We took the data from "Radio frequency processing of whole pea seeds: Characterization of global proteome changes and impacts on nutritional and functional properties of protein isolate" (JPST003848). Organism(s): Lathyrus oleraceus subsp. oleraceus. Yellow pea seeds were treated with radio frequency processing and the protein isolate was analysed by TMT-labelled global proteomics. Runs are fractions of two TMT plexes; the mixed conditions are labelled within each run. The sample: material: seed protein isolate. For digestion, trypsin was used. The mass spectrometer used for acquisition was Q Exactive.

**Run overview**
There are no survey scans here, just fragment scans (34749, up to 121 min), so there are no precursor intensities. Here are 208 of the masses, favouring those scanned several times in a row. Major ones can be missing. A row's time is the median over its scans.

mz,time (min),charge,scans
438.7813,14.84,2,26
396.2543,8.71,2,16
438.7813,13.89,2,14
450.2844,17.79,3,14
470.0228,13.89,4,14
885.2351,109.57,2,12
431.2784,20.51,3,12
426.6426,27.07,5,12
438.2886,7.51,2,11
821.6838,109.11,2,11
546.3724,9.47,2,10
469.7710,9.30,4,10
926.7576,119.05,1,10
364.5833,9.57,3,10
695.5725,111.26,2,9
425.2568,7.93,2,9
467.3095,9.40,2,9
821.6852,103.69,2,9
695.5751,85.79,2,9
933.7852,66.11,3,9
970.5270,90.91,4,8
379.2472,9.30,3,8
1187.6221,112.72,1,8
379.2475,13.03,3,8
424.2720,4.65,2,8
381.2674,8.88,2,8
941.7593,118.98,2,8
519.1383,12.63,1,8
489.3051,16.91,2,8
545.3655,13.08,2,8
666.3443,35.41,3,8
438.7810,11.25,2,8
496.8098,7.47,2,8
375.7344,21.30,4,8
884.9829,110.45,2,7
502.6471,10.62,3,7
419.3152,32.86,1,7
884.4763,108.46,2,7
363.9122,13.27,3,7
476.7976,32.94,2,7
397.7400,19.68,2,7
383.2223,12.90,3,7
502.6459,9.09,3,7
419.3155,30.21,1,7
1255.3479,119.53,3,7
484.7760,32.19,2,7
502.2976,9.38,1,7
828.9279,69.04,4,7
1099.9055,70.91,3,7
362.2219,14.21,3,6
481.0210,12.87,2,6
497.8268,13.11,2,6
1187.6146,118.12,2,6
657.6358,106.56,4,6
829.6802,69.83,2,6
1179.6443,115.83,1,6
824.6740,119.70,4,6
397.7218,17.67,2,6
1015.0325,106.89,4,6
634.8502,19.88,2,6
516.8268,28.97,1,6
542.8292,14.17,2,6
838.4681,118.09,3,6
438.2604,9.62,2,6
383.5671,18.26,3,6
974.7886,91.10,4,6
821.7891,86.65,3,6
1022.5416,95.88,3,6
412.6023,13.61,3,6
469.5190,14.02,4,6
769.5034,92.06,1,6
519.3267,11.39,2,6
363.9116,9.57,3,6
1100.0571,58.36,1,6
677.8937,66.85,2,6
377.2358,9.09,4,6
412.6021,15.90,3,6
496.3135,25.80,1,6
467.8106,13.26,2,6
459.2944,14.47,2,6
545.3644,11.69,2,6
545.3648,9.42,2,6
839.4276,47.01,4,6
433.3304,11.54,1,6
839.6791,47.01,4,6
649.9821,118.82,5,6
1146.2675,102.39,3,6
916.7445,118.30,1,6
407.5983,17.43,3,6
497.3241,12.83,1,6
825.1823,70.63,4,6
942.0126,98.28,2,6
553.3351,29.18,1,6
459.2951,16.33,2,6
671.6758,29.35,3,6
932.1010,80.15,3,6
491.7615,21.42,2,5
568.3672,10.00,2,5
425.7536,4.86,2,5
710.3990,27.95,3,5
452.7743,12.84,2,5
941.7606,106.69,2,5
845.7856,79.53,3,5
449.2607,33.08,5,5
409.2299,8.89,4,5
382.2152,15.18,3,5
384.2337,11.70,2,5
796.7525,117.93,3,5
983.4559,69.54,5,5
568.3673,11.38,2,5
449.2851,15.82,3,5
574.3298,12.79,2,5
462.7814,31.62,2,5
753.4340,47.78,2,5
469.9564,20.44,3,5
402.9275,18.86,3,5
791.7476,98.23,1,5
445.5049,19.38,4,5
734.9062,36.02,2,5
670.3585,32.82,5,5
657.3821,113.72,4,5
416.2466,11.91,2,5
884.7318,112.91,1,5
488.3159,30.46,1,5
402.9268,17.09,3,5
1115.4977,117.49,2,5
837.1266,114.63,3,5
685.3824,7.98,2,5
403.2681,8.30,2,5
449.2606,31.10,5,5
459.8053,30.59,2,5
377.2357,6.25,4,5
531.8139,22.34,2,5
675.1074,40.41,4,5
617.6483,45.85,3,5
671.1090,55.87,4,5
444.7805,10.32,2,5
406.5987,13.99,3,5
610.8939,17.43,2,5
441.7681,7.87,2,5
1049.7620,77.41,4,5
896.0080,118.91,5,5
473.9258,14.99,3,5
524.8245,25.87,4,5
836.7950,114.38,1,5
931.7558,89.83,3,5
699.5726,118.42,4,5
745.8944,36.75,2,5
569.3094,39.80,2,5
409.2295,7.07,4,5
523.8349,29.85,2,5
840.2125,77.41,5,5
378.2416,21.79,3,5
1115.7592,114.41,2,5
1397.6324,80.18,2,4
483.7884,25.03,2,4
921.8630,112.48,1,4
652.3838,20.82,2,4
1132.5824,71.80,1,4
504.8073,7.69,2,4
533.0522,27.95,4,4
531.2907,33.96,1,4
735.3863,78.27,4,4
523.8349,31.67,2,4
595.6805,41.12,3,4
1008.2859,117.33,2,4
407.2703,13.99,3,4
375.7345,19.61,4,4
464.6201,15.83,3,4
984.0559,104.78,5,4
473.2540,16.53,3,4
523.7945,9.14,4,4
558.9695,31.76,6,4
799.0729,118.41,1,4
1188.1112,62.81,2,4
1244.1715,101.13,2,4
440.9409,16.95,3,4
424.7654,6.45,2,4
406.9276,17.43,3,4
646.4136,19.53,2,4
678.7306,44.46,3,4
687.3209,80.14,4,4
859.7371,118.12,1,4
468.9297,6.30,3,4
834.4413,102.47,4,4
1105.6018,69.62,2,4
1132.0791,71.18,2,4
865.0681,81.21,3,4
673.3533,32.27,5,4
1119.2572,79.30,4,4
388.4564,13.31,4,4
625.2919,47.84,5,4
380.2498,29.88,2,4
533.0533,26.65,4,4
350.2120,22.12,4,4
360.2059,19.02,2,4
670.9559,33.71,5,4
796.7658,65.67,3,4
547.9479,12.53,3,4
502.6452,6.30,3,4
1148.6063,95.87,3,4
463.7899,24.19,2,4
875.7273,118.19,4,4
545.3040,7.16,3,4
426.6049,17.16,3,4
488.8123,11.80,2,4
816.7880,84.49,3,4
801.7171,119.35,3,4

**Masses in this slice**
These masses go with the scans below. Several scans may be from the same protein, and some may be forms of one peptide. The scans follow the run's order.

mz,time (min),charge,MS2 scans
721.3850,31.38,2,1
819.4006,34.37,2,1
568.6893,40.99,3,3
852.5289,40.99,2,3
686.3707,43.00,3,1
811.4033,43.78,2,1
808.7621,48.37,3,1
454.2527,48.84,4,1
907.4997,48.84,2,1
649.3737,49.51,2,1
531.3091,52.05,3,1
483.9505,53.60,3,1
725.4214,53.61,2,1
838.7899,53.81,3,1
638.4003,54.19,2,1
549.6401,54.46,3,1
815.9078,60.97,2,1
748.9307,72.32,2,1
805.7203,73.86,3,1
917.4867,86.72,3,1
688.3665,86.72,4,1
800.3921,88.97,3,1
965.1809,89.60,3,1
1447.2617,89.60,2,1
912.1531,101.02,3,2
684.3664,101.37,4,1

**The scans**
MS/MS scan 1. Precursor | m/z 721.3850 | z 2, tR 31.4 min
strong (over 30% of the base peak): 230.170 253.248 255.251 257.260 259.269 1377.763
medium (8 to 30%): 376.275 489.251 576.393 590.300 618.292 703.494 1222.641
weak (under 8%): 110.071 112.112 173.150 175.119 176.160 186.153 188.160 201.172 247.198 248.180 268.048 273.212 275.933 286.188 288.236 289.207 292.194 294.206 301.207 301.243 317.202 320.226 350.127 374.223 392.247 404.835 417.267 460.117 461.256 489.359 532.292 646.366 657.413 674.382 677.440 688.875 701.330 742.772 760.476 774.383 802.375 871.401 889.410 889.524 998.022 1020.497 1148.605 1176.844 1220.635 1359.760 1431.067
Fragment ions: 376.275 -> y1+; 489.359 -> y2+; 576.393 -> y3+; 677.440 -> y4+; 317.202 -> b1+; 374.223 -> b2+; 489.251 -> b3+; 618.292 -> b4+; 760.476 -> y5-CH4SO+; 889.524 -> y6-CH4SO+; 701.330 -> b5-CH4SO+; 802.375 -> b6-CH4SO+; 889.410 -> b7-CH4SO+; 289.207 -> a1+; 461.256 -> a3+; 590.300 -> a4+; 230.170 -> intact tag
Proposed peptides:
- [TMT6plex]-SGDEM[Oxidation]TSLK[TMT6plex] | 99%
Source protein: a variant or close relative of Histidine kinase/HSP90-like ATPase domain-containing protein (KIW84_054678, A0A9D5AIS4)

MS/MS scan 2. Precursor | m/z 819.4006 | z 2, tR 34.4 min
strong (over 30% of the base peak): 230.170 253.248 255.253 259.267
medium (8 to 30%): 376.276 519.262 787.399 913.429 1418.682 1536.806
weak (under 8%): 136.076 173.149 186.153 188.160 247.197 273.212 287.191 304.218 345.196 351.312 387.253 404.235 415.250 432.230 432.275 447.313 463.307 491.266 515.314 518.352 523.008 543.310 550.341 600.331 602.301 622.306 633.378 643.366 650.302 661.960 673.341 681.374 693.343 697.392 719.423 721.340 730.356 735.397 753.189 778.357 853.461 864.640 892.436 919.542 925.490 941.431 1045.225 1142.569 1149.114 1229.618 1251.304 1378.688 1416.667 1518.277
Fragment ions: 376.276 -> y1+; 463.307 -> y2+; 550.341 -> y3+; 345.196 -> b1+; 432.230 -> b2+; 519.262 -> b3+; 650.302 -> b4+; 721.340 -> b5+; 778.357 -> b6+; 941.431 -> b7+; 633.378 -> y4-CH4SO+; 853.461 -> y6-CH4SO+; 1142.569 -> y9-CH4SO+; 404.235 -> a2+; 491.266 -> a3+; 622.306 -> a4+; 693.343 -> a5+; 913.429 -> a7+; 787.399 -> precursor-CH4SO++; 136.076 -> immonium Y; 230.170 -> intact tag
Proposed peptides:
- [TMT6plex]-DSSMAGYM[Oxidation]SSK[TMT6plex] | 90%
Source protein: Histidine kinase/HSP90-like ATPase domain-containing protein (KIW84_054678, A0A9D5AIS4)
Likely interfering peptide: [TMT6plex]-GQQGYEATK[TMT6plex]DTVSNAAK[TMT6plex] (3+), giving 415.250 -> b2+; 447.313 -> y2+; 518.352 -> y3+; 543.310 -> b3+; 600.331 -> b4+; 719.423 -> y5+; 892.436 -> b6+; 919.542 -> y7+; 1536.806 -> b10+

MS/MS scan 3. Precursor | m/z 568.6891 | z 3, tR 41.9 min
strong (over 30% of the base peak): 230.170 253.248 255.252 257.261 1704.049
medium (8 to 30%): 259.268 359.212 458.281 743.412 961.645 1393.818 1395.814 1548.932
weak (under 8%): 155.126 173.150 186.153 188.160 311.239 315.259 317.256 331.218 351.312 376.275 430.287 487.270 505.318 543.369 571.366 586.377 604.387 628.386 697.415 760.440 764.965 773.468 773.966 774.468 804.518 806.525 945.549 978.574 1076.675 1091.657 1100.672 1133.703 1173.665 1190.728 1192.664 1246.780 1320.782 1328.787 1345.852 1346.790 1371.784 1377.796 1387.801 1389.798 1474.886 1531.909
Fragment ions: 376.275 -> y1+; 505.318 -> y2+; 604.387 -> y3+; 961.645 -> y4+; 1076.675 -> y5+; 1133.703 -> y6+; 1246.780 -> y7+; 1345.852 -> y8+; 359.212 -> b1+; 458.281 -> b2+; 571.366 -> b3+; 628.386 -> b4+; 743.412 -> b5+; 1100.672 -> b6+; 1328.787 -> b8+; 586.377 -> y3-H2O+; 331.218 -> a1+; 430.287 -> a2+; 543.369 -> a3+; 1704.049 -> precursor+; 230.170 -> intact tag
Proposed peptides:
- [TMT6plex]-EVLGDK[TMT6plex]VEK[TMT6plex] | 99%
Source protein: Histidine kinase/HSP90-like ATPase domain-containing protein (KIW84_054678, A0A9D5AIS4)

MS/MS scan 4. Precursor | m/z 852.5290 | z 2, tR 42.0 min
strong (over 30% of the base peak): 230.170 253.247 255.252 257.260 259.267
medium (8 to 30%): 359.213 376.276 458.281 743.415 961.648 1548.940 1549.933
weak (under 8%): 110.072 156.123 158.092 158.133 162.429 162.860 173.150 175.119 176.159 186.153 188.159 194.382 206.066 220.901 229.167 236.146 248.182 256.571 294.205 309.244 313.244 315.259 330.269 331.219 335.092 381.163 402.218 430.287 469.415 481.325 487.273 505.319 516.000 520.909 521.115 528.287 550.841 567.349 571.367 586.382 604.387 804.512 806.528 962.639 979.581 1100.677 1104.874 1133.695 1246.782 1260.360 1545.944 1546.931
Same neutral mass as scan 3, at another charge and at about the same time. Shared peaks include scan 3's b5+, b6+, y1+, y2+, y3+, y4+, y6+ and y7+.
Fragment ions: 376.276 -> y1+; 505.319 -> y2+; 604.387 -> y3+; 961.648 -> y4+; 481.325 -> y4++; 1133.695 -> y6+; 567.349 -> y6++; 1246.782 -> y7+; 359.213 -> b1+; 458.281 -> b2+; 571.367 -> b3+; 743.415 -> b5+; 1100.677 -> b6+; 550.841 -> b6++; 586.382 -> y3-H2O+; 331.219 -> a1+; 430.287 -> a2+; 230.170 -> intact tag
Proposed peptides:
- [TMT6plex]-EVLGDK[TMT6plex]VEK[TMT6plex] | 99%
Source protein: Histidine kinase/HSP90-like ATPase domain-containing protein (KIW84_054678, A0A9D5AIS4)

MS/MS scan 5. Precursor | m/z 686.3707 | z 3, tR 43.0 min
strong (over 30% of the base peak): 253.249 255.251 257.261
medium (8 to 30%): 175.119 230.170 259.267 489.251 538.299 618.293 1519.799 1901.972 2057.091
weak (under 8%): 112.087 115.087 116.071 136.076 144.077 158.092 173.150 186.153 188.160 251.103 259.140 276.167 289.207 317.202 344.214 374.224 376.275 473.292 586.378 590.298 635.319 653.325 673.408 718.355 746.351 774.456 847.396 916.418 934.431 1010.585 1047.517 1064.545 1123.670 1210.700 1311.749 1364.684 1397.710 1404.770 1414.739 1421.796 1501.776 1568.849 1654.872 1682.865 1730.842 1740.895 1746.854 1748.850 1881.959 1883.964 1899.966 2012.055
Fragment ions: 175.119 -> y1+; 276.167 -> y2+; 538.299 -> y4+; 653.325 -> y5+; 1010.585 -> y6+; 1123.670 -> y7+; 1210.700 -> y8+; 1311.749 -> y9+; 1568.849 -> y11+; 1740.895 -> y13+; 317.202 -> b1+; 374.224 -> b2+; 489.251 -> b3+; 618.293 -> b4+; 746.351 -> b5+; 847.396 -> b6+; 934.431 -> b7+; 1047.517 -> b8+; 1404.770 -> b9+; 1519.799 -> b10+; 1682.865 -> b11+; 158.092 -> y1-NH3+; 259.140 -> y2-NH3+; 635.319 -> y5-H2O+; 1421.796 -> y10-H2O+; 916.418 -> b7-H2O+; 289.207 -> a1+; 590.298 -> a4+; 718.355 -> a5+; 1654.872 -> a11+; 2057.091 -> precursor+; 586.378 -> internal-LK[TMT6plex]D; 673.408 -> internal-SLK[TMT6plex]D; 112.087 -> immonium R-NH3; 136.076 -> immonium Y; 230.170 -> intact tag
Proposed peptides:
- [TMT6plex]-SGDEQTSLK[TMT6plex]DYVTR | 99%
Source protein: Histidine kinase/HSP90-like ATPase domain-containing protein (KIW84_054678, A0A9D5AIS4)

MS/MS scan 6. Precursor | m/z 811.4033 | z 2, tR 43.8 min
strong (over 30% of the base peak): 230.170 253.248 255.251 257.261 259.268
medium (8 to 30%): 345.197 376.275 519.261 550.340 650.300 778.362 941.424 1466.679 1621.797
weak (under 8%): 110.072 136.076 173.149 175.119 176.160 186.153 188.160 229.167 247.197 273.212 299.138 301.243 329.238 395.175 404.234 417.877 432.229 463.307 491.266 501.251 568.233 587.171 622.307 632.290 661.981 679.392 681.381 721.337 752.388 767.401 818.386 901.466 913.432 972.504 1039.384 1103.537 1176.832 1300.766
Relative to scan 2, the neutral mass is about 15.99 Da lighter. The peaks in common include that scan's b3+, b4+, b5+, b6+, b7+, y1+, y2+ and y3+.
Fragment ions: 376.275 -> y1+; 463.307 -> y2+; 550.340 -> y3+; 681.381 -> y4+; 901.466 -> y6+; 972.504 -> y7+; 1103.537 -> y8+; 345.197 -> b1+; 432.229 -> b2+; 519.261 -> b3+; 650.300 -> b4+; 721.337 -> b5+; 778.362 -> b6+; 941.424 -> b7+; 501.251 -> b3-H2O+; 632.290 -> b4-H2O+; 404.234 -> a2+; 491.266 -> a3+; 622.307 -> a4+; 913.432 -> a7+; 1621.797 -> precursor+; 136.076 -> immonium Y; 230.170 -> intact tag
Proposed peptides:
- [TMT6plex]-DSSMAGYMSSK[TMT6plex] | 99%
Source protein: Histidine kinase/HSP90-like ATPase domain-containing protein (KIW84_054678, A0A9D5AIS4)

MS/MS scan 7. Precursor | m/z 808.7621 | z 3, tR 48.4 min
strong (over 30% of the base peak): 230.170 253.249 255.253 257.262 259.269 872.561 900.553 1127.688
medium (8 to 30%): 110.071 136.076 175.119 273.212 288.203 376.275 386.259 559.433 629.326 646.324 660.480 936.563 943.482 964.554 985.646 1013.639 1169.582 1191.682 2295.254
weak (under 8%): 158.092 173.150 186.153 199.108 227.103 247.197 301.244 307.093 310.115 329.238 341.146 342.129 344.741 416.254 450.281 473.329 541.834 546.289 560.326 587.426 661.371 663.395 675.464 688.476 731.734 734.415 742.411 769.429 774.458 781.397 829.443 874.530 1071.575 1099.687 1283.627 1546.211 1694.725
Fragment ions: 175.119 -> y1+; 288.203 -> y2+; 546.289 -> y4+; 587.426 -> b1+; 688.476 -> b2+; 344.741 -> b2++; 964.554 -> b4+; 1191.682 -> b6+; 158.092 -> y1-NH3+; 629.326 -> y5-CH4SO+; 742.411 -> y6-CH4SO+; 829.443 -> y7-CH4SO+; 943.482 -> y8-CH4SO+; 1169.582 -> y10-CH4SO+; 1283.627 -> y11-CH4SO+; 900.553 -> b4-CH4SO+; 1013.639 -> b5-CH4SO+; 1127.688 -> b6-CH4SO+; 559.433 -> a1+; 660.480 -> a2+; 936.563 -> a4+; 230.170 -> intact tag
Proposed peptides:
- [TMT6plex]-K[TMT6plex]TM[Oxidation]EINPENSIM[Oxidation]EELR | 90%
Source protein: Histidine kinase/HSP90-like ATPase domain-containing protein (KIW84_054678, A0A9D5AIS4)

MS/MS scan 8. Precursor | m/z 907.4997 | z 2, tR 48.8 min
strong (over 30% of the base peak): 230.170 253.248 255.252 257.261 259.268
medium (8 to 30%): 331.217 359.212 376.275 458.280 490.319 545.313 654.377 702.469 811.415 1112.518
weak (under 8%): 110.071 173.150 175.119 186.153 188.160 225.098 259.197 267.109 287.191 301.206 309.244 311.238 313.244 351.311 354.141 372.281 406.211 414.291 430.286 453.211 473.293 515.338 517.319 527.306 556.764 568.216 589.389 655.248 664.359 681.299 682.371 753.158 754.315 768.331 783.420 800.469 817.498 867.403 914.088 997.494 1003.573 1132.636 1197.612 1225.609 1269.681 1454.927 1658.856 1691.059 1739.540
Fragment ions: 376.275 -> y1+; 490.319 -> y2+; 589.389 -> y3+; 702.469 -> y4+; 817.498 -> y5+; 1003.573 -> y6+; 1269.681 -> y8+; 359.212 -> b1+; 458.280 -> b2+; 545.313 -> b3+; 682.371 -> b4+; 811.415 -> b5+; 406.211 -> b5++; 997.494 -> b6+; 1112.518 -> b7+; 556.764 -> b7++; 1225.609 -> b8+; 473.293 -> y2-NH3+; 800.469 -> y5-NH3+; 527.306 -> b3-H2O+; 664.359 -> b4-H2O+; 331.217 -> a1+; 430.286 -> a2+; 517.319 -> a3+; 654.377 -> a4+; 783.420 -> a5+; 1197.612 -> a8+; 354.141 -> internal-SHE; 453.211 -> internal-VSHE; 568.216 -> internal-HEWD; 110.071 -> immonium H; 230.170 -> intact tag
Proposed peptides:
- [TMT6plex]-EVSHEWDLVNK[TMT6plex] | 99%
Source protein: Histidine kinase/HSP90-like ATPase domain-containing protein (KIW84_054678, A0A9D5AIS4)

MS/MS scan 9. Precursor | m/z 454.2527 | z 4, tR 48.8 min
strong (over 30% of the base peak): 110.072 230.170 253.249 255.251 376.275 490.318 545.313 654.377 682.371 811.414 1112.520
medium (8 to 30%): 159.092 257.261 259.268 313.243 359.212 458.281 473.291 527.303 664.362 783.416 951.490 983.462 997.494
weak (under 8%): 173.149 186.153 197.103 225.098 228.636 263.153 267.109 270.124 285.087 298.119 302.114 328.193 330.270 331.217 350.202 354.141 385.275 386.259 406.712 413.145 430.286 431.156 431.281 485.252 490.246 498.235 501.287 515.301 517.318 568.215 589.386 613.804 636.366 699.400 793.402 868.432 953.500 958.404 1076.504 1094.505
The same neutral mass as scan 8, at another charge and at about the same time. Shared peaks include scan 8's b3+, b4+, b5+, b6+, b7+, y1+, y2+ and y3+.
Fragment ions: 376.275 -> y1+; 490.318 -> y2+; 589.386 -> y3+; 359.212 -> b1+; 458.281 -> b2+; 545.313 -> b3+; 682.371 -> b4+; 811.414 -> b5+; 997.494 -> b6+; 1112.520 -> b7+; 473.291 -> y2-NH3+; 527.303 -> b3-H2O+; 664.362 -> b4-H2O+; 793.402 -> b5-H2O+; 490.246 -> b6-H2O++; 1094.505 -> b7-H2O+; 331.217 -> a1+; 430.286 -> a2+; 517.318 -> a3+; 654.377 -> a4+; 783.416 -> a5+; 197.103 -> internal-SH-CO; 225.098 -> internal-SH; 267.109 -> internal-HE; 302.114 -> internal-WD; 354.141 -> internal-SHE; 413.145 -> internal-EWD-H2O; 431.156 -> internal-EWD; 568.215 -> internal-HEWD; 110.072 -> immonium H; 159.092 -> immonium W; 230.170 -> intact tag
Proposed peptides:
- [TMT6plex]-EVSHEWDLVNK[TMT6plex] | 99%
Source protein: Histidine kinase/HSP90-like ATPase domain-containing protein (KIW84_054678, A0A9D5AIS4)

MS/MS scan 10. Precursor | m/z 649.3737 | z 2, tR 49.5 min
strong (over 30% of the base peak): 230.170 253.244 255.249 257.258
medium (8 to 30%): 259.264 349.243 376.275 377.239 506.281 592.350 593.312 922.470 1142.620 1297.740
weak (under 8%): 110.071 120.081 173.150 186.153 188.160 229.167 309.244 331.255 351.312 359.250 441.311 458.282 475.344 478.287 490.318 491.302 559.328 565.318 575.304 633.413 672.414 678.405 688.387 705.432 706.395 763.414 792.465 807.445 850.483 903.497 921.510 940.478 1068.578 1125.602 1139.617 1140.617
Fragment ions: 376.275 -> y1+; 491.302 -> y2+; 592.350 -> y3+; 705.432 -> y4+; 792.465 -> y5+; 921.510 -> y6+; 377.239 -> b1+; 506.281 -> b2+; 593.312 -> b3+; 706.395 -> b4+; 807.445 -> b5+; 922.470 -> b6+; 359.250 -> y1-NH3+; 903.497 -> y6-H2O+; 575.304 -> b3-H2O+; 688.387 -> b4-H2O+; 349.243 -> a1+; 478.287 -> a2+; 565.318 -> a3+; 678.405 -> a4+; 1297.740 -> precursor+; 120.081 -> immonium F; 230.170 -> intact tag
Proposed peptides:
- [TMT6plex]-FESLTDK[TMT6plex] | 99%
Source protein: Histidine kinase/HSP90-like ATPase domain-containing protein (KIW84_054678, A0A9D5AIS4)

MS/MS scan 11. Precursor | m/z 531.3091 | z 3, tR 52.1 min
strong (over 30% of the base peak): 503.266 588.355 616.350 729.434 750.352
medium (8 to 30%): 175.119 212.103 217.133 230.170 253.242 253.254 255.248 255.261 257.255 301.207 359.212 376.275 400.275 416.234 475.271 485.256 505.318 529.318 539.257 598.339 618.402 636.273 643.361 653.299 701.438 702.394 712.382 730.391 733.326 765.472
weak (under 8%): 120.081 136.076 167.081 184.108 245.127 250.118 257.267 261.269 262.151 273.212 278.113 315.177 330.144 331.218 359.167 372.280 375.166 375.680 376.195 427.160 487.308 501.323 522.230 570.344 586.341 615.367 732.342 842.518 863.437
Fragment ions: 376.275 -> y1+; 505.318 -> y2+; 618.402 -> y3+; 765.472 -> y4+; 301.207 -> b1+; 400.275 -> b2+; 529.318 -> b3+; 643.361 -> b4+; 730.391 -> b5+; 487.308 -> y2-H2O+; 712.382 -> b5-H2O+; 273.212 -> a1+; 372.280 -> a2+; 501.323 -> a3+; 615.367 -> a4+; 702.394 -> a5+; 120.081 -> immonium F; 230.170 -> intact tag
Proposed peptides:
- [TMT6plex]-AVENSPFLEK[TMT6plex] | 99%
Source protein: Histidine kinase/HSP90-like ATPase domain-containing protein (KIW84_054678, A0A9D5AIS4)
Likely interfering peptide: [TMT6plex]-EGSLLLPNYNSR (3+), giving 175.119 -> y1+; 262.151 -> y2+; 376.195 -> y3+; 416.234 -> b2+; 503.266 -> b3+; 539.257 -> y4+; 616.350 -> b4+; 653.299 -> y5+; 729.434 -> b5+; 750.352 -> y6+; 842.518 -> b6+; 863.437 -> y7+

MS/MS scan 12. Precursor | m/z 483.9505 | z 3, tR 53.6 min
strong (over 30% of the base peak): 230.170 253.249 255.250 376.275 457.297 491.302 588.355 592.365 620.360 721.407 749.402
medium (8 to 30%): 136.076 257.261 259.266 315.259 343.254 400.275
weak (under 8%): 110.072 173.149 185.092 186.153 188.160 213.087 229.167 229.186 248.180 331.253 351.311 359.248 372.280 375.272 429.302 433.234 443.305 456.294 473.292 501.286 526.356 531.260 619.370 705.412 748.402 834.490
Fragment ions: 376.275 -> y1+; 491.302 -> y2+; 588.355 -> y3+; 343.254 -> b1+; 400.275 -> b2+; 457.297 -> b3+; 620.360 -> b4+; 749.402 -> b5+; 359.248 -> y1-NH3+; 473.292 -> y2-H2O+; 315.259 -> a1+; 372.280 -> a2+; 429.302 -> a3+; 592.365 -> a4+; 721.407 -> a5+; 185.092 -> internal-PD-CO; 213.087 -> internal-PD; 136.076 -> immonium Y; 230.170 -> intact tag
Proposed peptides:
- [TMT6plex]-LGGYEIPDK[TMT6plex] | 99%
Source protein: Cytochrome P450 71A1 (KIW84_053466, A0A9D4WSV0)

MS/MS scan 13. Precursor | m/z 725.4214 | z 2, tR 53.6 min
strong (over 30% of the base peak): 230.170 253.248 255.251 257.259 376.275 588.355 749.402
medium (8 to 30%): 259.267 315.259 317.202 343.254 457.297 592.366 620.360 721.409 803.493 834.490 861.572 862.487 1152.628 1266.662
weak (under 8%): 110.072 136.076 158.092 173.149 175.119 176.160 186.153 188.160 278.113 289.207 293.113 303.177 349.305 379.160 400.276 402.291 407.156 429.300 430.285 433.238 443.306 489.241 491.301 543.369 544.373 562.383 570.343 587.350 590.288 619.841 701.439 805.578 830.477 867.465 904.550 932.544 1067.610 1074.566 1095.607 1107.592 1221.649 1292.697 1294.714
The same neutral mass as scan 12, in a different charge state and at about the same time. Recurring here: that scan's b1+, b2+, b3+, b4+, b5+, y1+, y2+ and y3+.
Fragment ions: 376.275 -> y1+; 491.301 -> y2+; 588.355 -> y3+; 701.439 -> y4+; 830.477 -> y5+; 1107.592 -> y8+; 343.254 -> b1+; 400.276 -> b2+; 457.297 -> b3+; 620.360 -> b4+; 749.402 -> b5+; 862.487 -> b6+; 1074.566 -> b8+; 570.343 -> y3-H2O+; 315.259 -> a1+; 429.300 -> a3+; 592.366 -> a4+; 721.409 -> a5+; 834.490 -> a6+; 278.113 -> internal-GGY; 407.156 -> internal-GGYE; 136.076 -> immonium Y; 230.170 -> intact tag
Proposed peptides:
- [TMT6plex]-LGGYEIPDK[TMT6plex] | 99%
Source protein: Cytochrome P450 71A1 (KIW84_053466, A0A9D4WSV0)

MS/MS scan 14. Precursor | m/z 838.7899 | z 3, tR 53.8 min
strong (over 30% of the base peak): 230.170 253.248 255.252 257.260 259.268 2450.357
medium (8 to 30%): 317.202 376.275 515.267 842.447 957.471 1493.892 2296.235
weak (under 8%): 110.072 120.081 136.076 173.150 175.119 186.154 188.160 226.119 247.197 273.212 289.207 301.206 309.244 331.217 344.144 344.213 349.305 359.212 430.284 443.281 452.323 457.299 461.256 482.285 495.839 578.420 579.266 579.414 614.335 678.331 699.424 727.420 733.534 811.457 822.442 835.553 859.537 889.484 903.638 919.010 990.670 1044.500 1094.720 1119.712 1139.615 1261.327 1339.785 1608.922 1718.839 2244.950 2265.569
Fragment ions: 376.275 -> y1+; 733.534 -> y2+; 903.638 -> y4+; 452.323 -> y4++; 990.670 -> y5+; 495.839 -> y5++; 1119.712 -> y6+; 1493.892 -> y10+; 1608.922 -> y11+; 919.010 -> y13++; 317.202 -> b1+; 579.266 -> b3+; 678.331 -> b4+; 515.267 -> b3-CH4SO+; 614.335 -> b4-CH4SO+; 727.420 -> b5-CH4SO+; 842.447 -> b6-CH4SO+; 957.471 -> b7-CH4SO+; 1044.500 -> b8-CH4SO+; 289.207 -> a1+; 230.170 -> intact tag
Proposed peptides:
- [TMT6plex]-SM[Oxidation]DVLDDSSSLESGIK[TMT6plex]K[TMT6plex] | 90%
Source protein: Uncharacterized protein (KIW84_032929, A0A9D4XYV0)

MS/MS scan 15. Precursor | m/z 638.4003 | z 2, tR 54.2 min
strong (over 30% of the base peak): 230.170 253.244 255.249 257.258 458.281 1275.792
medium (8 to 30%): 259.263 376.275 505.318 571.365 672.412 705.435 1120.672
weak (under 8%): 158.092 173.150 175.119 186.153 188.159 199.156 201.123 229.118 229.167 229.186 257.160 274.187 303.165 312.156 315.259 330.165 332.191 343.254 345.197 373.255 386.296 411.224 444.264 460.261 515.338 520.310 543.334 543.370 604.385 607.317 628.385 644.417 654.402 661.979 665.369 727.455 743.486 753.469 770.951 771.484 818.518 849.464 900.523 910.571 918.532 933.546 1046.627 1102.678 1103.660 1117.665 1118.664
Fragment ions: 376.275 -> y1+; 505.318 -> y2+; 604.385 -> y3+; 705.435 -> y4+; 818.518 -> y5+; 933.546 -> y6+; 343.254 -> b1+; 458.281 -> b2+; 571.365 -> b3+; 672.412 -> b4+; 771.484 -> b5+; 900.523 -> b6+; 654.402 -> b4-H2O+; 753.469 -> b5-H2O+; 315.259 -> a1+; 543.370 -> a3+; 644.417 -> a4+; 743.486 -> a5+; 1275.792 -> precursor+; 312.156 -> internal-DIT-H2O; 330.165 -> internal-DIT; 230.170 -> intact tag
Proposed peptides:
- [TMT6plex]-LDITVEK[TMT6plex] | 99%
Source protein: Uncharacterized protein (KIW84_032929, A0A9D4XYV0)

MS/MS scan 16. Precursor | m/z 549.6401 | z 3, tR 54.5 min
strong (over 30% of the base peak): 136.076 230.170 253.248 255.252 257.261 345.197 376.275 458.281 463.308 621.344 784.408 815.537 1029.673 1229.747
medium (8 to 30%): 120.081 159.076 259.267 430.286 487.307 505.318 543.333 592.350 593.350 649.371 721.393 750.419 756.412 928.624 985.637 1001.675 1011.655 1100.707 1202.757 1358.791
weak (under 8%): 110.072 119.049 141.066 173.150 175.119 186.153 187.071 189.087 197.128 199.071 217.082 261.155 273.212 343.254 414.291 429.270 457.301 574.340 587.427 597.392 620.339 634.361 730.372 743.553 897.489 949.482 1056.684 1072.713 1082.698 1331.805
Fragment ions: 376.275 -> y1+; 463.308 -> y2+; 592.350 -> y3+; 649.371 -> y4+; 750.419 -> y5+; 345.197 -> b1+; 458.281 -> b2+; 621.344 -> b3+; 784.408 -> b4+; 897.489 -> b5+; 574.340 -> y3-H2O+; 430.286 -> a2+; 593.350 -> a3+; 756.412 -> a4+; 136.076 -> immonium Y; 230.170 -> intact tag
Proposed peptides:
- [TMT6plex]-DIYYITGESK[TMT6plex] | 99%
Source protein: Histidine kinase/HSP90-like ATPase domain-containing protein (KIW84_054678, A0A9D5AIS4)

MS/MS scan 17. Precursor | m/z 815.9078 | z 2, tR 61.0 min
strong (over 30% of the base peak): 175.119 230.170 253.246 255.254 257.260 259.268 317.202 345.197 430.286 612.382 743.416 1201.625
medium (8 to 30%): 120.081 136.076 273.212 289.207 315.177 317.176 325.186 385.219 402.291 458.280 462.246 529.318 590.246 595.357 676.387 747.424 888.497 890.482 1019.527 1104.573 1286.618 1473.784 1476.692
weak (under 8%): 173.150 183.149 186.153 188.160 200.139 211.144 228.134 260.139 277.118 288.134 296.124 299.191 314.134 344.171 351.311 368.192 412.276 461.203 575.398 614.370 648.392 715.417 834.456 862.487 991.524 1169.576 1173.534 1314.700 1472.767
Fragment ions: 175.119 -> y1+; 462.246 -> y3+; 1173.534 -> y10+; 1286.618 -> y11+; 345.197 -> b1+; 458.280 -> b2+; 529.318 -> b3+; 676.387 -> b4+; 747.424 -> b5+; 834.456 -> b6+; 1169.576 -> b9+; 344.171 -> y2-NH3+; 317.202 -> a1+; 430.286 -> a2+; 648.392 -> a4+; 120.081 -> immonium F; 136.076 -> immonium Y; 230.170 -> intact tag
Proposed peptides:
- [TMT6plex]-DIAFASYGDTWR | 99%
Source protein: Cytochrome P450 71A1 (KIW84_053466, A0A9D4WSV0)
Likely interfering peptide: [TMT6plex]-SLPSEFEPINLR (2+), giving 612.382 -> y5+; 614.370 -> b4+; 743.416 -> b5+; 888.497 -> y7+; 890.482 -> b6+; 1019.527 -> b7+; 1104.573 -> y9+; 1201.625 -> y10+; 1314.700 -> y11+

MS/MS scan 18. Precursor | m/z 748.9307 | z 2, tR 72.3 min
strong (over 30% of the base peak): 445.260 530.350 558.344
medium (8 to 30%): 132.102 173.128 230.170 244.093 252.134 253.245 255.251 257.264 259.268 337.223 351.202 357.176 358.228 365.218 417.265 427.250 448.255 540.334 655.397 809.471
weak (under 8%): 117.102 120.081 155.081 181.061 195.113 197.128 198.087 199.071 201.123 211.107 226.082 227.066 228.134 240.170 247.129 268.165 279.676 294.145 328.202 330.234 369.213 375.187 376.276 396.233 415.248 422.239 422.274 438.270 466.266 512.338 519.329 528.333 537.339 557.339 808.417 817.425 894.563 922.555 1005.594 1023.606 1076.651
Fragment ions: 132.102 -> y1+; 247.129 -> y2+; 375.187 -> y3+; 358.228 -> b1+; 445.260 -> b2+; 558.344 -> b3+; 655.397 -> b4+; 809.471 -> b6+; 922.555 -> b7+; 1023.606 -> b8+; 357.176 -> y3-H2O+; 427.250 -> b2-H2O+; 540.334 -> b3-H2O+; 1005.594 -> b8-H2O+; 330.234 -> a1+; 417.265 -> a2+; 530.350 -> a3+; 894.563 -> a7+; 155.081 -> internal-PG; 173.128 -> internal-SL-CO; 195.113 -> internal-PP; 201.123 -> internal-SL; 228.134 -> internal-VQ; 244.093 -> internal-QD; 252.134 -> internal-PPG; 268.165 -> internal-PGL; 365.218 -> internal-LPPG; 369.213 -> internal-PGLT; 466.266 -> internal-PPGLT; 230.170 -> intact tag
Proposed peptides:
- [TMT6plex]-QSLPPGLTVQDL | 99%
Source protein: 60S ribosomal protein L38-1 (KIW84_072019, A0A9D4ZVH2)

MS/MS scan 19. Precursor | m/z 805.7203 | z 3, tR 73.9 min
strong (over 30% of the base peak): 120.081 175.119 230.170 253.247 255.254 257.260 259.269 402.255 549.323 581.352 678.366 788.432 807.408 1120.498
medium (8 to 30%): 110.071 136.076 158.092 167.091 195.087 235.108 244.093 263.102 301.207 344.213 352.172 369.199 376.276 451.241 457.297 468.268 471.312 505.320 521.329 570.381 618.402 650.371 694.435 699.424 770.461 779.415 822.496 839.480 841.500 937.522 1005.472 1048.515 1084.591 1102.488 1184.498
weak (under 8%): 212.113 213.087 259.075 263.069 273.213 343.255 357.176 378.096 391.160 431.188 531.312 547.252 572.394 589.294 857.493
Fragment ions: 175.119 -> y1+; 369.199 -> y3+; 468.268 -> y4+; 581.352 -> y5+; 694.435 -> y6+; 822.496 -> y7+; 937.522 -> y8+; 1084.591 -> y9+; 301.207 -> b1+; 402.255 -> b2+; 549.323 -> b3+; 678.366 -> b4+; 807.408 -> b5+; 1184.498 -> b8+; 158.092 -> y1-NH3+; 352.172 -> y3-NH3+; 451.241 -> y4-NH3+; 531.312 -> b3-H2O+; 1005.472 -> b7-CH4SO+; 1120.498 -> b8-CH4SO+; 273.213 -> a1+; 521.329 -> a3+; 650.371 -> a4+; 779.415 -> a5+; 167.091 -> internal-GH-CO; 195.087 -> internal-GH; 235.108 -> internal-DF-CO; 244.093 -> internal-DQ; 263.069 -> internal-M[Oxidation]D; 263.102 -> internal-DF; 357.176 -> internal-DQI; 378.096 -> internal-M[Oxidation]DD; 391.160 -> internal-FDQ; 110.071 -> immonium H; 120.081 -> immonium F; 230.170 -> intact tag
Proposed peptides:
- [TMT6plex]-ATFEEM[Oxidation]DDFFDQIIVGHR | 99%
Source protein: Cytochrome P450 71A1 (KIW84_053466, A0A9D4WSV0)

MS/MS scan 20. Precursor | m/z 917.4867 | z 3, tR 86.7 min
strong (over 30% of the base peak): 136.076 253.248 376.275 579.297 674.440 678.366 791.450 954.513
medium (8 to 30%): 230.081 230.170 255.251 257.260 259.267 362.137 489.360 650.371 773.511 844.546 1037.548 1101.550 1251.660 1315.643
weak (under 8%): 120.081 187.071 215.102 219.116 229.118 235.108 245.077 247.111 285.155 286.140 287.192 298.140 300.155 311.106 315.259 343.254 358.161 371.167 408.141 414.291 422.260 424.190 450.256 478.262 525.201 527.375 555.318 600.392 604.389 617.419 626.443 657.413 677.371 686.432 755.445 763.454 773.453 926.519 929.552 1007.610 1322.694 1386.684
Fragment ions: 376.275 -> y1+; 489.360 -> y2+; 617.419 -> y3+; 674.440 -> y4+; 773.511 -> y5+; 844.546 -> y6+; 1007.610 -> y7+; 287.192 -> b1+; 450.256 -> b2+; 579.297 -> b3+; 678.366 -> b4+; 791.450 -> b5+; 954.513 -> b6+; 1101.550 -> b7+; 1315.643 -> b9+; 1386.684 -> b10+; 600.392 -> y3-NH3+; 657.413 -> y4-NH3+; 1037.548 -> b7-CH4SO+; 422.260 -> a2+; 650.371 -> a4+; 763.454 -> a5+; 926.519 -> a6+; 187.071 -> internal-DA; 215.102 -> internal-VD; 219.116 -> internal-M[Oxidation]V-CO; 229.118 -> internal-EV; 235.108 -> internal-YA; 245.077 -> internal-DE; 247.111 -> internal-M[Oxidation]V; 285.155 -> internal-VGQ; 286.140 -> internal-VDA; 300.155 -> internal-DAI; 311.106 -> internal-YM[Oxidation]; 358.161 -> internal-IDE; 362.137 -> internal-M[Oxidation]VD; 408.141 -> internal-DEY; 424.190 -> internal-IYM[Oxidation]; 525.201 -> internal-YM[Oxidation]VD; 136.076 -> immonium Y; 230.170 -> intact tag
Proposed peptides:
- [TMT6plex]-GYEVIYM[Oxidation]VDAIDEYAVGQLK[TMT6plex] | 50%
- [TMT6plex]-GYEVLYM[Oxidation]VDAIDEYAVGQLK[TMT6plex] | 50%
Source protein: Histidine kinase/HSP90-like ATPase domain-containing protein (KIW84_054678, A0A9D5AIS4)

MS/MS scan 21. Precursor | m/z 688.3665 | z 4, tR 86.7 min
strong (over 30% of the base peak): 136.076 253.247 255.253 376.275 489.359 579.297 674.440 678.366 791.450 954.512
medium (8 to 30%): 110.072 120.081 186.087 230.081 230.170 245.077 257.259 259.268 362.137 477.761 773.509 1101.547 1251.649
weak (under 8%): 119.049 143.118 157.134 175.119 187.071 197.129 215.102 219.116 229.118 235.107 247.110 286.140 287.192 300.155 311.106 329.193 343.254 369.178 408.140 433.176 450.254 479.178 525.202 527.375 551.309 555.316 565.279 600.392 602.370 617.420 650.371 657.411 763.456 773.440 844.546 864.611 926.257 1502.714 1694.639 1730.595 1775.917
Fragment ions: 376.275 -> y1+; 489.359 -> y2+; 617.420 -> y3+; 674.440 -> y4+; 773.509 -> y5+; 844.546 -> y6+; 287.192 -> b1+; 450.254 -> b2+; 579.297 -> b3+; 678.366 -> b4+; 791.450 -> b5+; 954.512 -> b6+; 1101.547 -> b7+; 600.392 -> y3-NH3+; 657.411 -> y4-NH3+; 773.440 -> b5-H2O+; 1251.649 -> b9-CH4SO+; 650.371 -> a4+; 763.456 -> a5+; 186.087 -> internal-GQ; 187.071 -> internal-DA; 215.102 -> internal-VD; 219.116 -> internal-M[Oxidation]V-CO; 229.118 -> internal-EV; 235.107 -> internal-YA; 245.077 -> internal-DE; 247.110 -> internal-M[Oxidation]V; 286.140 -> internal-VDA; 300.155 -> internal-DAI; 311.106 -> internal-YM[Oxidation]; 362.137 -> internal-M[Oxidation]VD; 408.140 -> internal-DEY; 433.176 -> internal-M[Oxidation]VDA; 479.178 -> internal-DEYA; 525.202 -> internal-YM[Oxidation]VD; 136.076 -> immonium Y; 230.170 -> intact tag
Proposed peptides:
- [TMT6plex]-GYEVIYM[Oxidation]VDAIDEYAVGQLK[TMT6plex] | 50%
- [TMT6plex]-GYEVLYM[Oxidation]VDAIDEYAVGQLK[TMT6plex] | 50%
Source protein: Histidine kinase/HSP90-like ATPase domain-containing protein (KIW84_054678, A0A9D5AIS4)

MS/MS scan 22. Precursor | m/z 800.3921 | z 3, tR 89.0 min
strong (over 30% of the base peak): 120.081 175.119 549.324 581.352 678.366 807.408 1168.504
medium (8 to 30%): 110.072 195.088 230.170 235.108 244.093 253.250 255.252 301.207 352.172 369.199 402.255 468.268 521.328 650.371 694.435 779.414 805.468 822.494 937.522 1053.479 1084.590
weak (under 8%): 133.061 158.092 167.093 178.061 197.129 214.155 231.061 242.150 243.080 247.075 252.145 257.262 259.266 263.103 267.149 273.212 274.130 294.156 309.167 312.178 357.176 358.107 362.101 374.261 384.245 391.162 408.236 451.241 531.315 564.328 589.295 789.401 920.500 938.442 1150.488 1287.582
Compared with scan 19, the neutral mass is about 15.98 Da lighter. Recurring here: that scan's y1+, y3+, y4+, y5+, y6+, y7+, y8+ and y9+. Moved by the same mass: that scan's b8+ to 1168.504.
Fragment ions: 175.119 -> y1+; 312.178 -> y2+; 369.199 -> y3+; 468.268 -> y4+; 581.352 -> y5+; 694.435 -> y6+; 822.494 -> y7+; 937.522 -> y8+; 1084.590 -> y9+; 301.207 -> b1+; 402.255 -> b2+; 549.324 -> b3+; 678.366 -> b4+; 807.408 -> b5+; 938.442 -> b6+; 1053.479 -> b7+; 1168.504 -> b8+; 158.092 -> y1-NH3+; 352.172 -> y3-NH3+; 451.241 -> y4-NH3+; 564.328 -> y5-NH3+; 805.468 -> y7-NH3+; 920.500 -> y8-NH3+; 384.245 -> b2-H2O+; 531.315 -> b3-H2O+; 789.401 -> b5-H2O+; 1150.488 -> b8-H2O+; 273.212 -> a1+; 374.261 -> a2+; 521.328 -> a3+; 650.371 -> a4+; 779.414 -> a5+; 167.093 -> internal-GH-CO; 195.088 -> internal-GH; 214.155 -> internal-QI-CO; 231.061 -> internal-DD; 235.108 -> internal-DF-CO; 242.150 -> internal-QI; 244.093 -> internal-DQ; 247.075 -> internal-MD; 263.103 -> internal-DF; 294.156 -> internal-VGH; 357.176 -> internal-DQI; 362.101 -> internal-MDD; 391.162 -> internal-FDQ; 110.072 -> immonium H; 120.081 -> immonium F; 230.170 -> intact tag
Proposed peptides:
- [TMT6plex]-ATFEEMDDFFDQIIVGHR | 99%
Source protein: Cytochrome P450 71A1 (KIW84_053466, A0A9D4WSV0)

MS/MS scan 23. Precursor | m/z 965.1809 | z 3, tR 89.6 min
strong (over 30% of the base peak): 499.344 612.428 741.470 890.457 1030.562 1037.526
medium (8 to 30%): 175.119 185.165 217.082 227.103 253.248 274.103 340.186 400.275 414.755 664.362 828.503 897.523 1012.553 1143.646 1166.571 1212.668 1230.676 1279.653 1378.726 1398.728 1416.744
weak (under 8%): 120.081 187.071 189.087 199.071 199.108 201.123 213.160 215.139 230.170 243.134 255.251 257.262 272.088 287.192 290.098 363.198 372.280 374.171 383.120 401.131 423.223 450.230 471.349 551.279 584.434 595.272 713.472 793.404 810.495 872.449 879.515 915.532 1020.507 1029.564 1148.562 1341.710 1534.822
Fragment ions: 175.119 -> y1+; 363.198 -> y3+; 450.230 -> y4+; 551.279 -> y5+; 664.362 -> y6+; 793.404 -> y7+; 890.457 -> y8+; 1037.526 -> y9+; 1166.571 -> y10+; 1279.653 -> y11+; 1378.726 -> y12+; 1534.822 -> y14+; 287.192 -> b1+; 400.275 -> b2+; 499.344 -> b3+; 612.428 -> b4+; 741.470 -> b5+; 828.503 -> b6+; 915.532 -> b7+; 1030.562 -> b8+; 1143.646 -> b9+; 1230.676 -> b10+; 1416.744 -> b12+; 872.449 -> y8-H2O+; 1020.507 -> y9-NH3+; 1148.562 -> y10-H2O+; 810.495 -> b6-H2O+; 897.523 -> b7-H2O+; 1012.553 -> b8-H2O+; 1212.668 -> b10-H2O+; 1341.710 -> b11-H2O+; 1398.728 -> b12-H2O+; 372.280 -> a2+; 471.349 -> a3+; 584.434 -> a4+; 713.472 -> a5+; 185.165 -> internal-IV-CO; 187.071 -> internal-EG; 189.087 -> internal-TS; 199.071 -> internal-ES-H2O; 199.108 -> internal-PE-CO; 201.123 -> internal-LS; 213.160 -> internal-IV; 215.139 -> internal-LT; 217.082 -> internal-ES; 227.103 -> internal-PE; 243.134 -> internal-IE; 272.088 -> internal-SSD-H2O; 274.103 -> internal-SEG; 290.098 -> internal-SSD; 340.186 -> internal-PEL; 374.171 -> internal-EFP; 120.081 -> immonium F; 230.170 -> intact tag
Proposed peptides:
- [TMT6plex]-GIVIESSDLSEGVVLEFPELTSSTR | 99%
Source protein: Uncharacterized protein (KIW84_032929, A0A9D4XYV0)

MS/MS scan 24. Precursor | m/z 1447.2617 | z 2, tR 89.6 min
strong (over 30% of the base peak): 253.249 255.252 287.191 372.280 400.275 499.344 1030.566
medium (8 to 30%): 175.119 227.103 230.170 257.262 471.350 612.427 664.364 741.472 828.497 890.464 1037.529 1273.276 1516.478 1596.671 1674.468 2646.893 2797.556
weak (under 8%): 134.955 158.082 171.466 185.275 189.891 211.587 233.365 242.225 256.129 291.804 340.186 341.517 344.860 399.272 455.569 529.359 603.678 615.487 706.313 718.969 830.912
Same neutral mass as scan 23, at another charge and at about the same time. Recurring here: scan 23's b4+, b5+, b6+, b8+, y1+, y6+, y8+ and y9+.
Fragment ions: 175.119 -> y1+; 664.364 -> y6+; 890.464 -> y8+; 1037.529 -> y9+; 287.191 -> b1+; 400.275 -> b2+; 499.344 -> b3+; 612.427 -> b4+; 741.472 -> b5+; 828.497 -> b6+; 1030.566 -> b8+; 372.280 -> a2+; 471.350 -> a3+; 227.103 -> internal-PE; 340.186 -> internal-PEL; 230.170 -> intact tag
Proposed peptides:
- [TMT6plex]-GIVIESSDLSEGVVLEFPELTSSTR | 90%
Source protein: Uncharacterized protein (KIW84_032929, A0A9D4XYV0)

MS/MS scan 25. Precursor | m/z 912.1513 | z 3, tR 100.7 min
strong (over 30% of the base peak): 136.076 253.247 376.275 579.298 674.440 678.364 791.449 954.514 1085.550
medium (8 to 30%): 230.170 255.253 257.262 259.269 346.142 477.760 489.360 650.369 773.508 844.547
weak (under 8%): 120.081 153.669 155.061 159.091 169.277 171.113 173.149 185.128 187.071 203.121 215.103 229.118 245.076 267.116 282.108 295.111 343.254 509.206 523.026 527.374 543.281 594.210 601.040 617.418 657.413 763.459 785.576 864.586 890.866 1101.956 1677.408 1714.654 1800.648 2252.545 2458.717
Fragment ions: 376.275 -> y1+; 489.360 -> y2+; 617.418 -> y3+; 674.440 -> y4+; 773.508 -> y5+; 844.547 -> y6+; 579.298 -> b3+; 678.364 -> b4+; 791.449 -> b5+; 954.514 -> b6+; 1085.550 -> b7+; 657.413 -> y4-NH3+; 650.369 -> a4+; 763.459 -> a5+; 171.113 -> internal-AV; 185.128 -> internal-AI; 187.071 -> internal-DA; 215.103 -> internal-VD; 229.118 -> internal-EV; 245.076 -> internal-DE; 267.116 -> internal-YM-CO; 295.111 -> internal-YM; 346.142 -> internal-MVD; 509.206 -> internal-YMVD; 136.076 -> immonium Y; 230.170 -> intact tag
Proposed peptides:
- [TMT6plex]-GYEVIYMVDAIDEYAVGQLK[TMT6plex] | 50%
- [TMT6plex]-GYEVLYMVDAIDEYAVGQLK[TMT6plex] | 50%
Source protein: Histidine kinase/HSP90-like ATPase domain-containing protein (KIW84_054678, A0A9D5AIS4)

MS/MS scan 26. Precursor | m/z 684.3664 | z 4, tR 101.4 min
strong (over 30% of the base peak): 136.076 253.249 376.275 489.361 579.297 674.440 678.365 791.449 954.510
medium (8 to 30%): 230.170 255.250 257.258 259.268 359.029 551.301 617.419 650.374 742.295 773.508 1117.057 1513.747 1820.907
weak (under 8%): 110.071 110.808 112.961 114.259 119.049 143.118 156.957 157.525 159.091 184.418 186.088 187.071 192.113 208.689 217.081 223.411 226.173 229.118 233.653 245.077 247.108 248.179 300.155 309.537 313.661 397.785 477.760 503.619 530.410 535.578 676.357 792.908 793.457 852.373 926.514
Fragment ions: 376.275 -> y1+; 489.361 -> y2+; 617.419 -> y3+; 674.440 -> y4+; 773.508 -> y5+; 579.297 -> b3+; 678.365 -> b4+; 791.449 -> b5+; 954.510 -> b6+; 551.301 -> a3+; 650.374 -> a4+; 926.514 -> a6+; 186.088 -> internal-GQ; 187.071 -> internal-DA; 217.081 -> internal-DE-CO; 229.118 -> internal-EV; 245.077 -> internal-DE; 300.155 -> internal-DAI; 136.076 -> immonium Y; 230.170 -> intact tag
Proposed peptides:
- [TMT6plex]-GYEVIYMVDAIDEYAVGQLK[TMT6plex] | 45%
- [TMT6plex]-GYEVLYMVDAIDEYAVGQLK[TMT6plex] | 45%
Source protein: Histidine kinase/HSP90-like ATPase domain-containing protein (KIW84_054678, A0A9D5AIS4)

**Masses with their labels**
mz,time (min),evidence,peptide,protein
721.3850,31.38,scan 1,[TMT6plex]-SGDEM[Oxidation]TSLK[TMT6plex],a variant or close relative of Histidine kinase/HSP90-like ATPase domain-containing protein (A0A9D5AIS4)
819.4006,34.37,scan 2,[TMT6plex]-DSSMAGYM[Oxidation]SSK[TMT6plex],Histidine kinase/HSP90-like ATPase domain-containing protein (A0A9D5AIS4)
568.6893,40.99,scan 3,[TMT6plex]-EVLGDK[TMT6plex]VEK[TMT6plex],Histidine kinase/HSP90-like ATPase domain-containing protein (A0A9D5AIS4)
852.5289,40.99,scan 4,[TMT6plex]-EVLGDK[TMT6plex]VEK[TMT6plex],Histidine kinase/HSP90-like ATPase domain-containing protein (A0A9D5AIS4)
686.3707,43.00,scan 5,[TMT6plex]-SGDEQTSLK[TMT6plex]DYVTR,Histidine kinase/HSP90-like ATPase domain-containing protein (A0A9D5AIS4)
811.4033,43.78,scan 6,[TMT6plex]-DSSMAGYMSSK[TMT6plex],Histidine kinase/HSP90-like ATPase domain-containing protein (A0A9D5AIS4)
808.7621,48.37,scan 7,[TMT6plex]-K[TMT6plex]TM[Oxidation]EINPENSIM[Oxidation]EELR,Histidine kinase/HSP90-like ATPase domain-containing protein (A0A9D5AIS4)
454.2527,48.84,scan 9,[TMT6plex]-EVSHEWDLVNK[TMT6plex],Histidine kinase/HSP90-like ATPase domain-containing protein (A0A9D5AIS4)
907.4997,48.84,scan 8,[TMT6plex]-EVSHEWDLVNK[TMT6plex],Histidine kinase/HSP90-like ATPase domain-containing protein (A0A9D5AIS4)
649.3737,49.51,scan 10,[TMT6plex]-FESLTDK[TMT6plex],Histidine kinase/HSP90-like ATPase domain-containing protein (A0A9D5AIS4)
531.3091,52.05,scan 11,[TMT6plex]-AVENSPFLEK[TMT6plex],Histidine kinase/HSP90-like ATPase domain-containing protein (A0A9D5AIS4)
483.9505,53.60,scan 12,[TMT6plex]-LGGYEIPDK[TMT6plex],Cytochrome P450 71A1 (A0A9D4WSV0)
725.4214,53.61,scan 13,[TMT6plex]-LGGYEIPDK[TMT6plex],Cytochrome P450 71A1 (A0A9D4WSV0)
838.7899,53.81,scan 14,[TMT6plex]-SM[Oxidation]DVLDDSSSLESGIK[TMT6plex]K[TMT6plex],Uncharacterized protein (A0A9D4XYV0)
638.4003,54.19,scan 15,[TMT6plex]-LDITVEK[TMT6plex],Uncharacterized protein (A0A9D4XYV0)
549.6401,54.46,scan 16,[TMT6plex]-DIYYITGESK[TMT6plex],Histidine kinase/HSP90-like ATPase domain-containing protein (A0A9D5AIS4)
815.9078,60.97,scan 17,[TMT6plex]-DIAFASYGDTWR,Cytochrome P450 71A1 (A0A9D4WSV0)
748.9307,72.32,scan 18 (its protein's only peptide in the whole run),[TMT6plex]-QSLPPGLTVQDL,60S ribosomal protein L38-1 (A0A9D4ZVH2) (rests on one peptide)
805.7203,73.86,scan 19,[TMT6plex]-ATFEEM[Oxidation]DDFFDQIIVGHR,Cytochrome P450 71A1 (A0A9D4WSV0)
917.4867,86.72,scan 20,[TMT6plex]-GYEVIYM[Oxidation]VDAIDEYAVGQLK[TMT6plex] (I or L uncertain),Histidine kinase/HSP90-like ATPase domain-containing protein (A0A9D5AIS4)
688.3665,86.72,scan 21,[TMT6plex]-GYEVIYM[Oxidation]VDAIDEYAVGQLK[TMT6plex] (I or L uncertain),Histidine kinase/HSP90-like ATPase domain-containing protein (A0A9D5AIS4)
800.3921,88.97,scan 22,[TMT6plex]-ATFEEMDDFFDQIIVGHR,Cytochrome P450 71A1 (A0A9D4WSV0)
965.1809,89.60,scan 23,[TMT6plex]-GIVIESSDLSEGVVLEFPELTSSTR,Uncharacterized protein (A0A9D4XYV0)
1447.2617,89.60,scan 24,[TMT6plex]-GIVIESSDLSEGVVLEFPELTSSTR,Uncharacterized protein (A0A9D4XYV0)
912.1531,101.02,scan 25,[TMT6plex]-GYEVIYMVDAIDEYAVGQLK[TMT6plex] (I or L uncertain),Histidine kinase/HSP90-like ATPase domain-containing protein (A0A9D5AIS4)
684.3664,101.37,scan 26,[TMT6plex]-GYEVIYMVDAIDEYAVGQLK[TMT6plex] (I or L uncertain),Histidine kinase/HSP90-like ATPase domain-containing protein (A0A9D5AIS4)

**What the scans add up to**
- Scans 1, 2, 3, 4, 5, 6, 7, 8, 9, 10, 11, 16, 20, 21, 25 and 26: 10 peptides of Histidine kinase/HSP90-like ATPase domain-containing protein (KIW84_054678, A0A9D5AIS4) or of its close relatives.
- Scans 12, 13, 17, 19 and 22: 3 peptides of Cytochrome P450 71A1 (KIW84_053466, A0A9D4WSV0). These scans cover residues 53-64, 179-196 and 318-326 of its 442 residues.
- Scans 14, 15, 23 and 24: 3 peptides of Uncharacterized protein (KIW84_032929, A0A9D4XYV0). These scans cover residues 23-29, 284-308 and 430-446 of its 713 residues.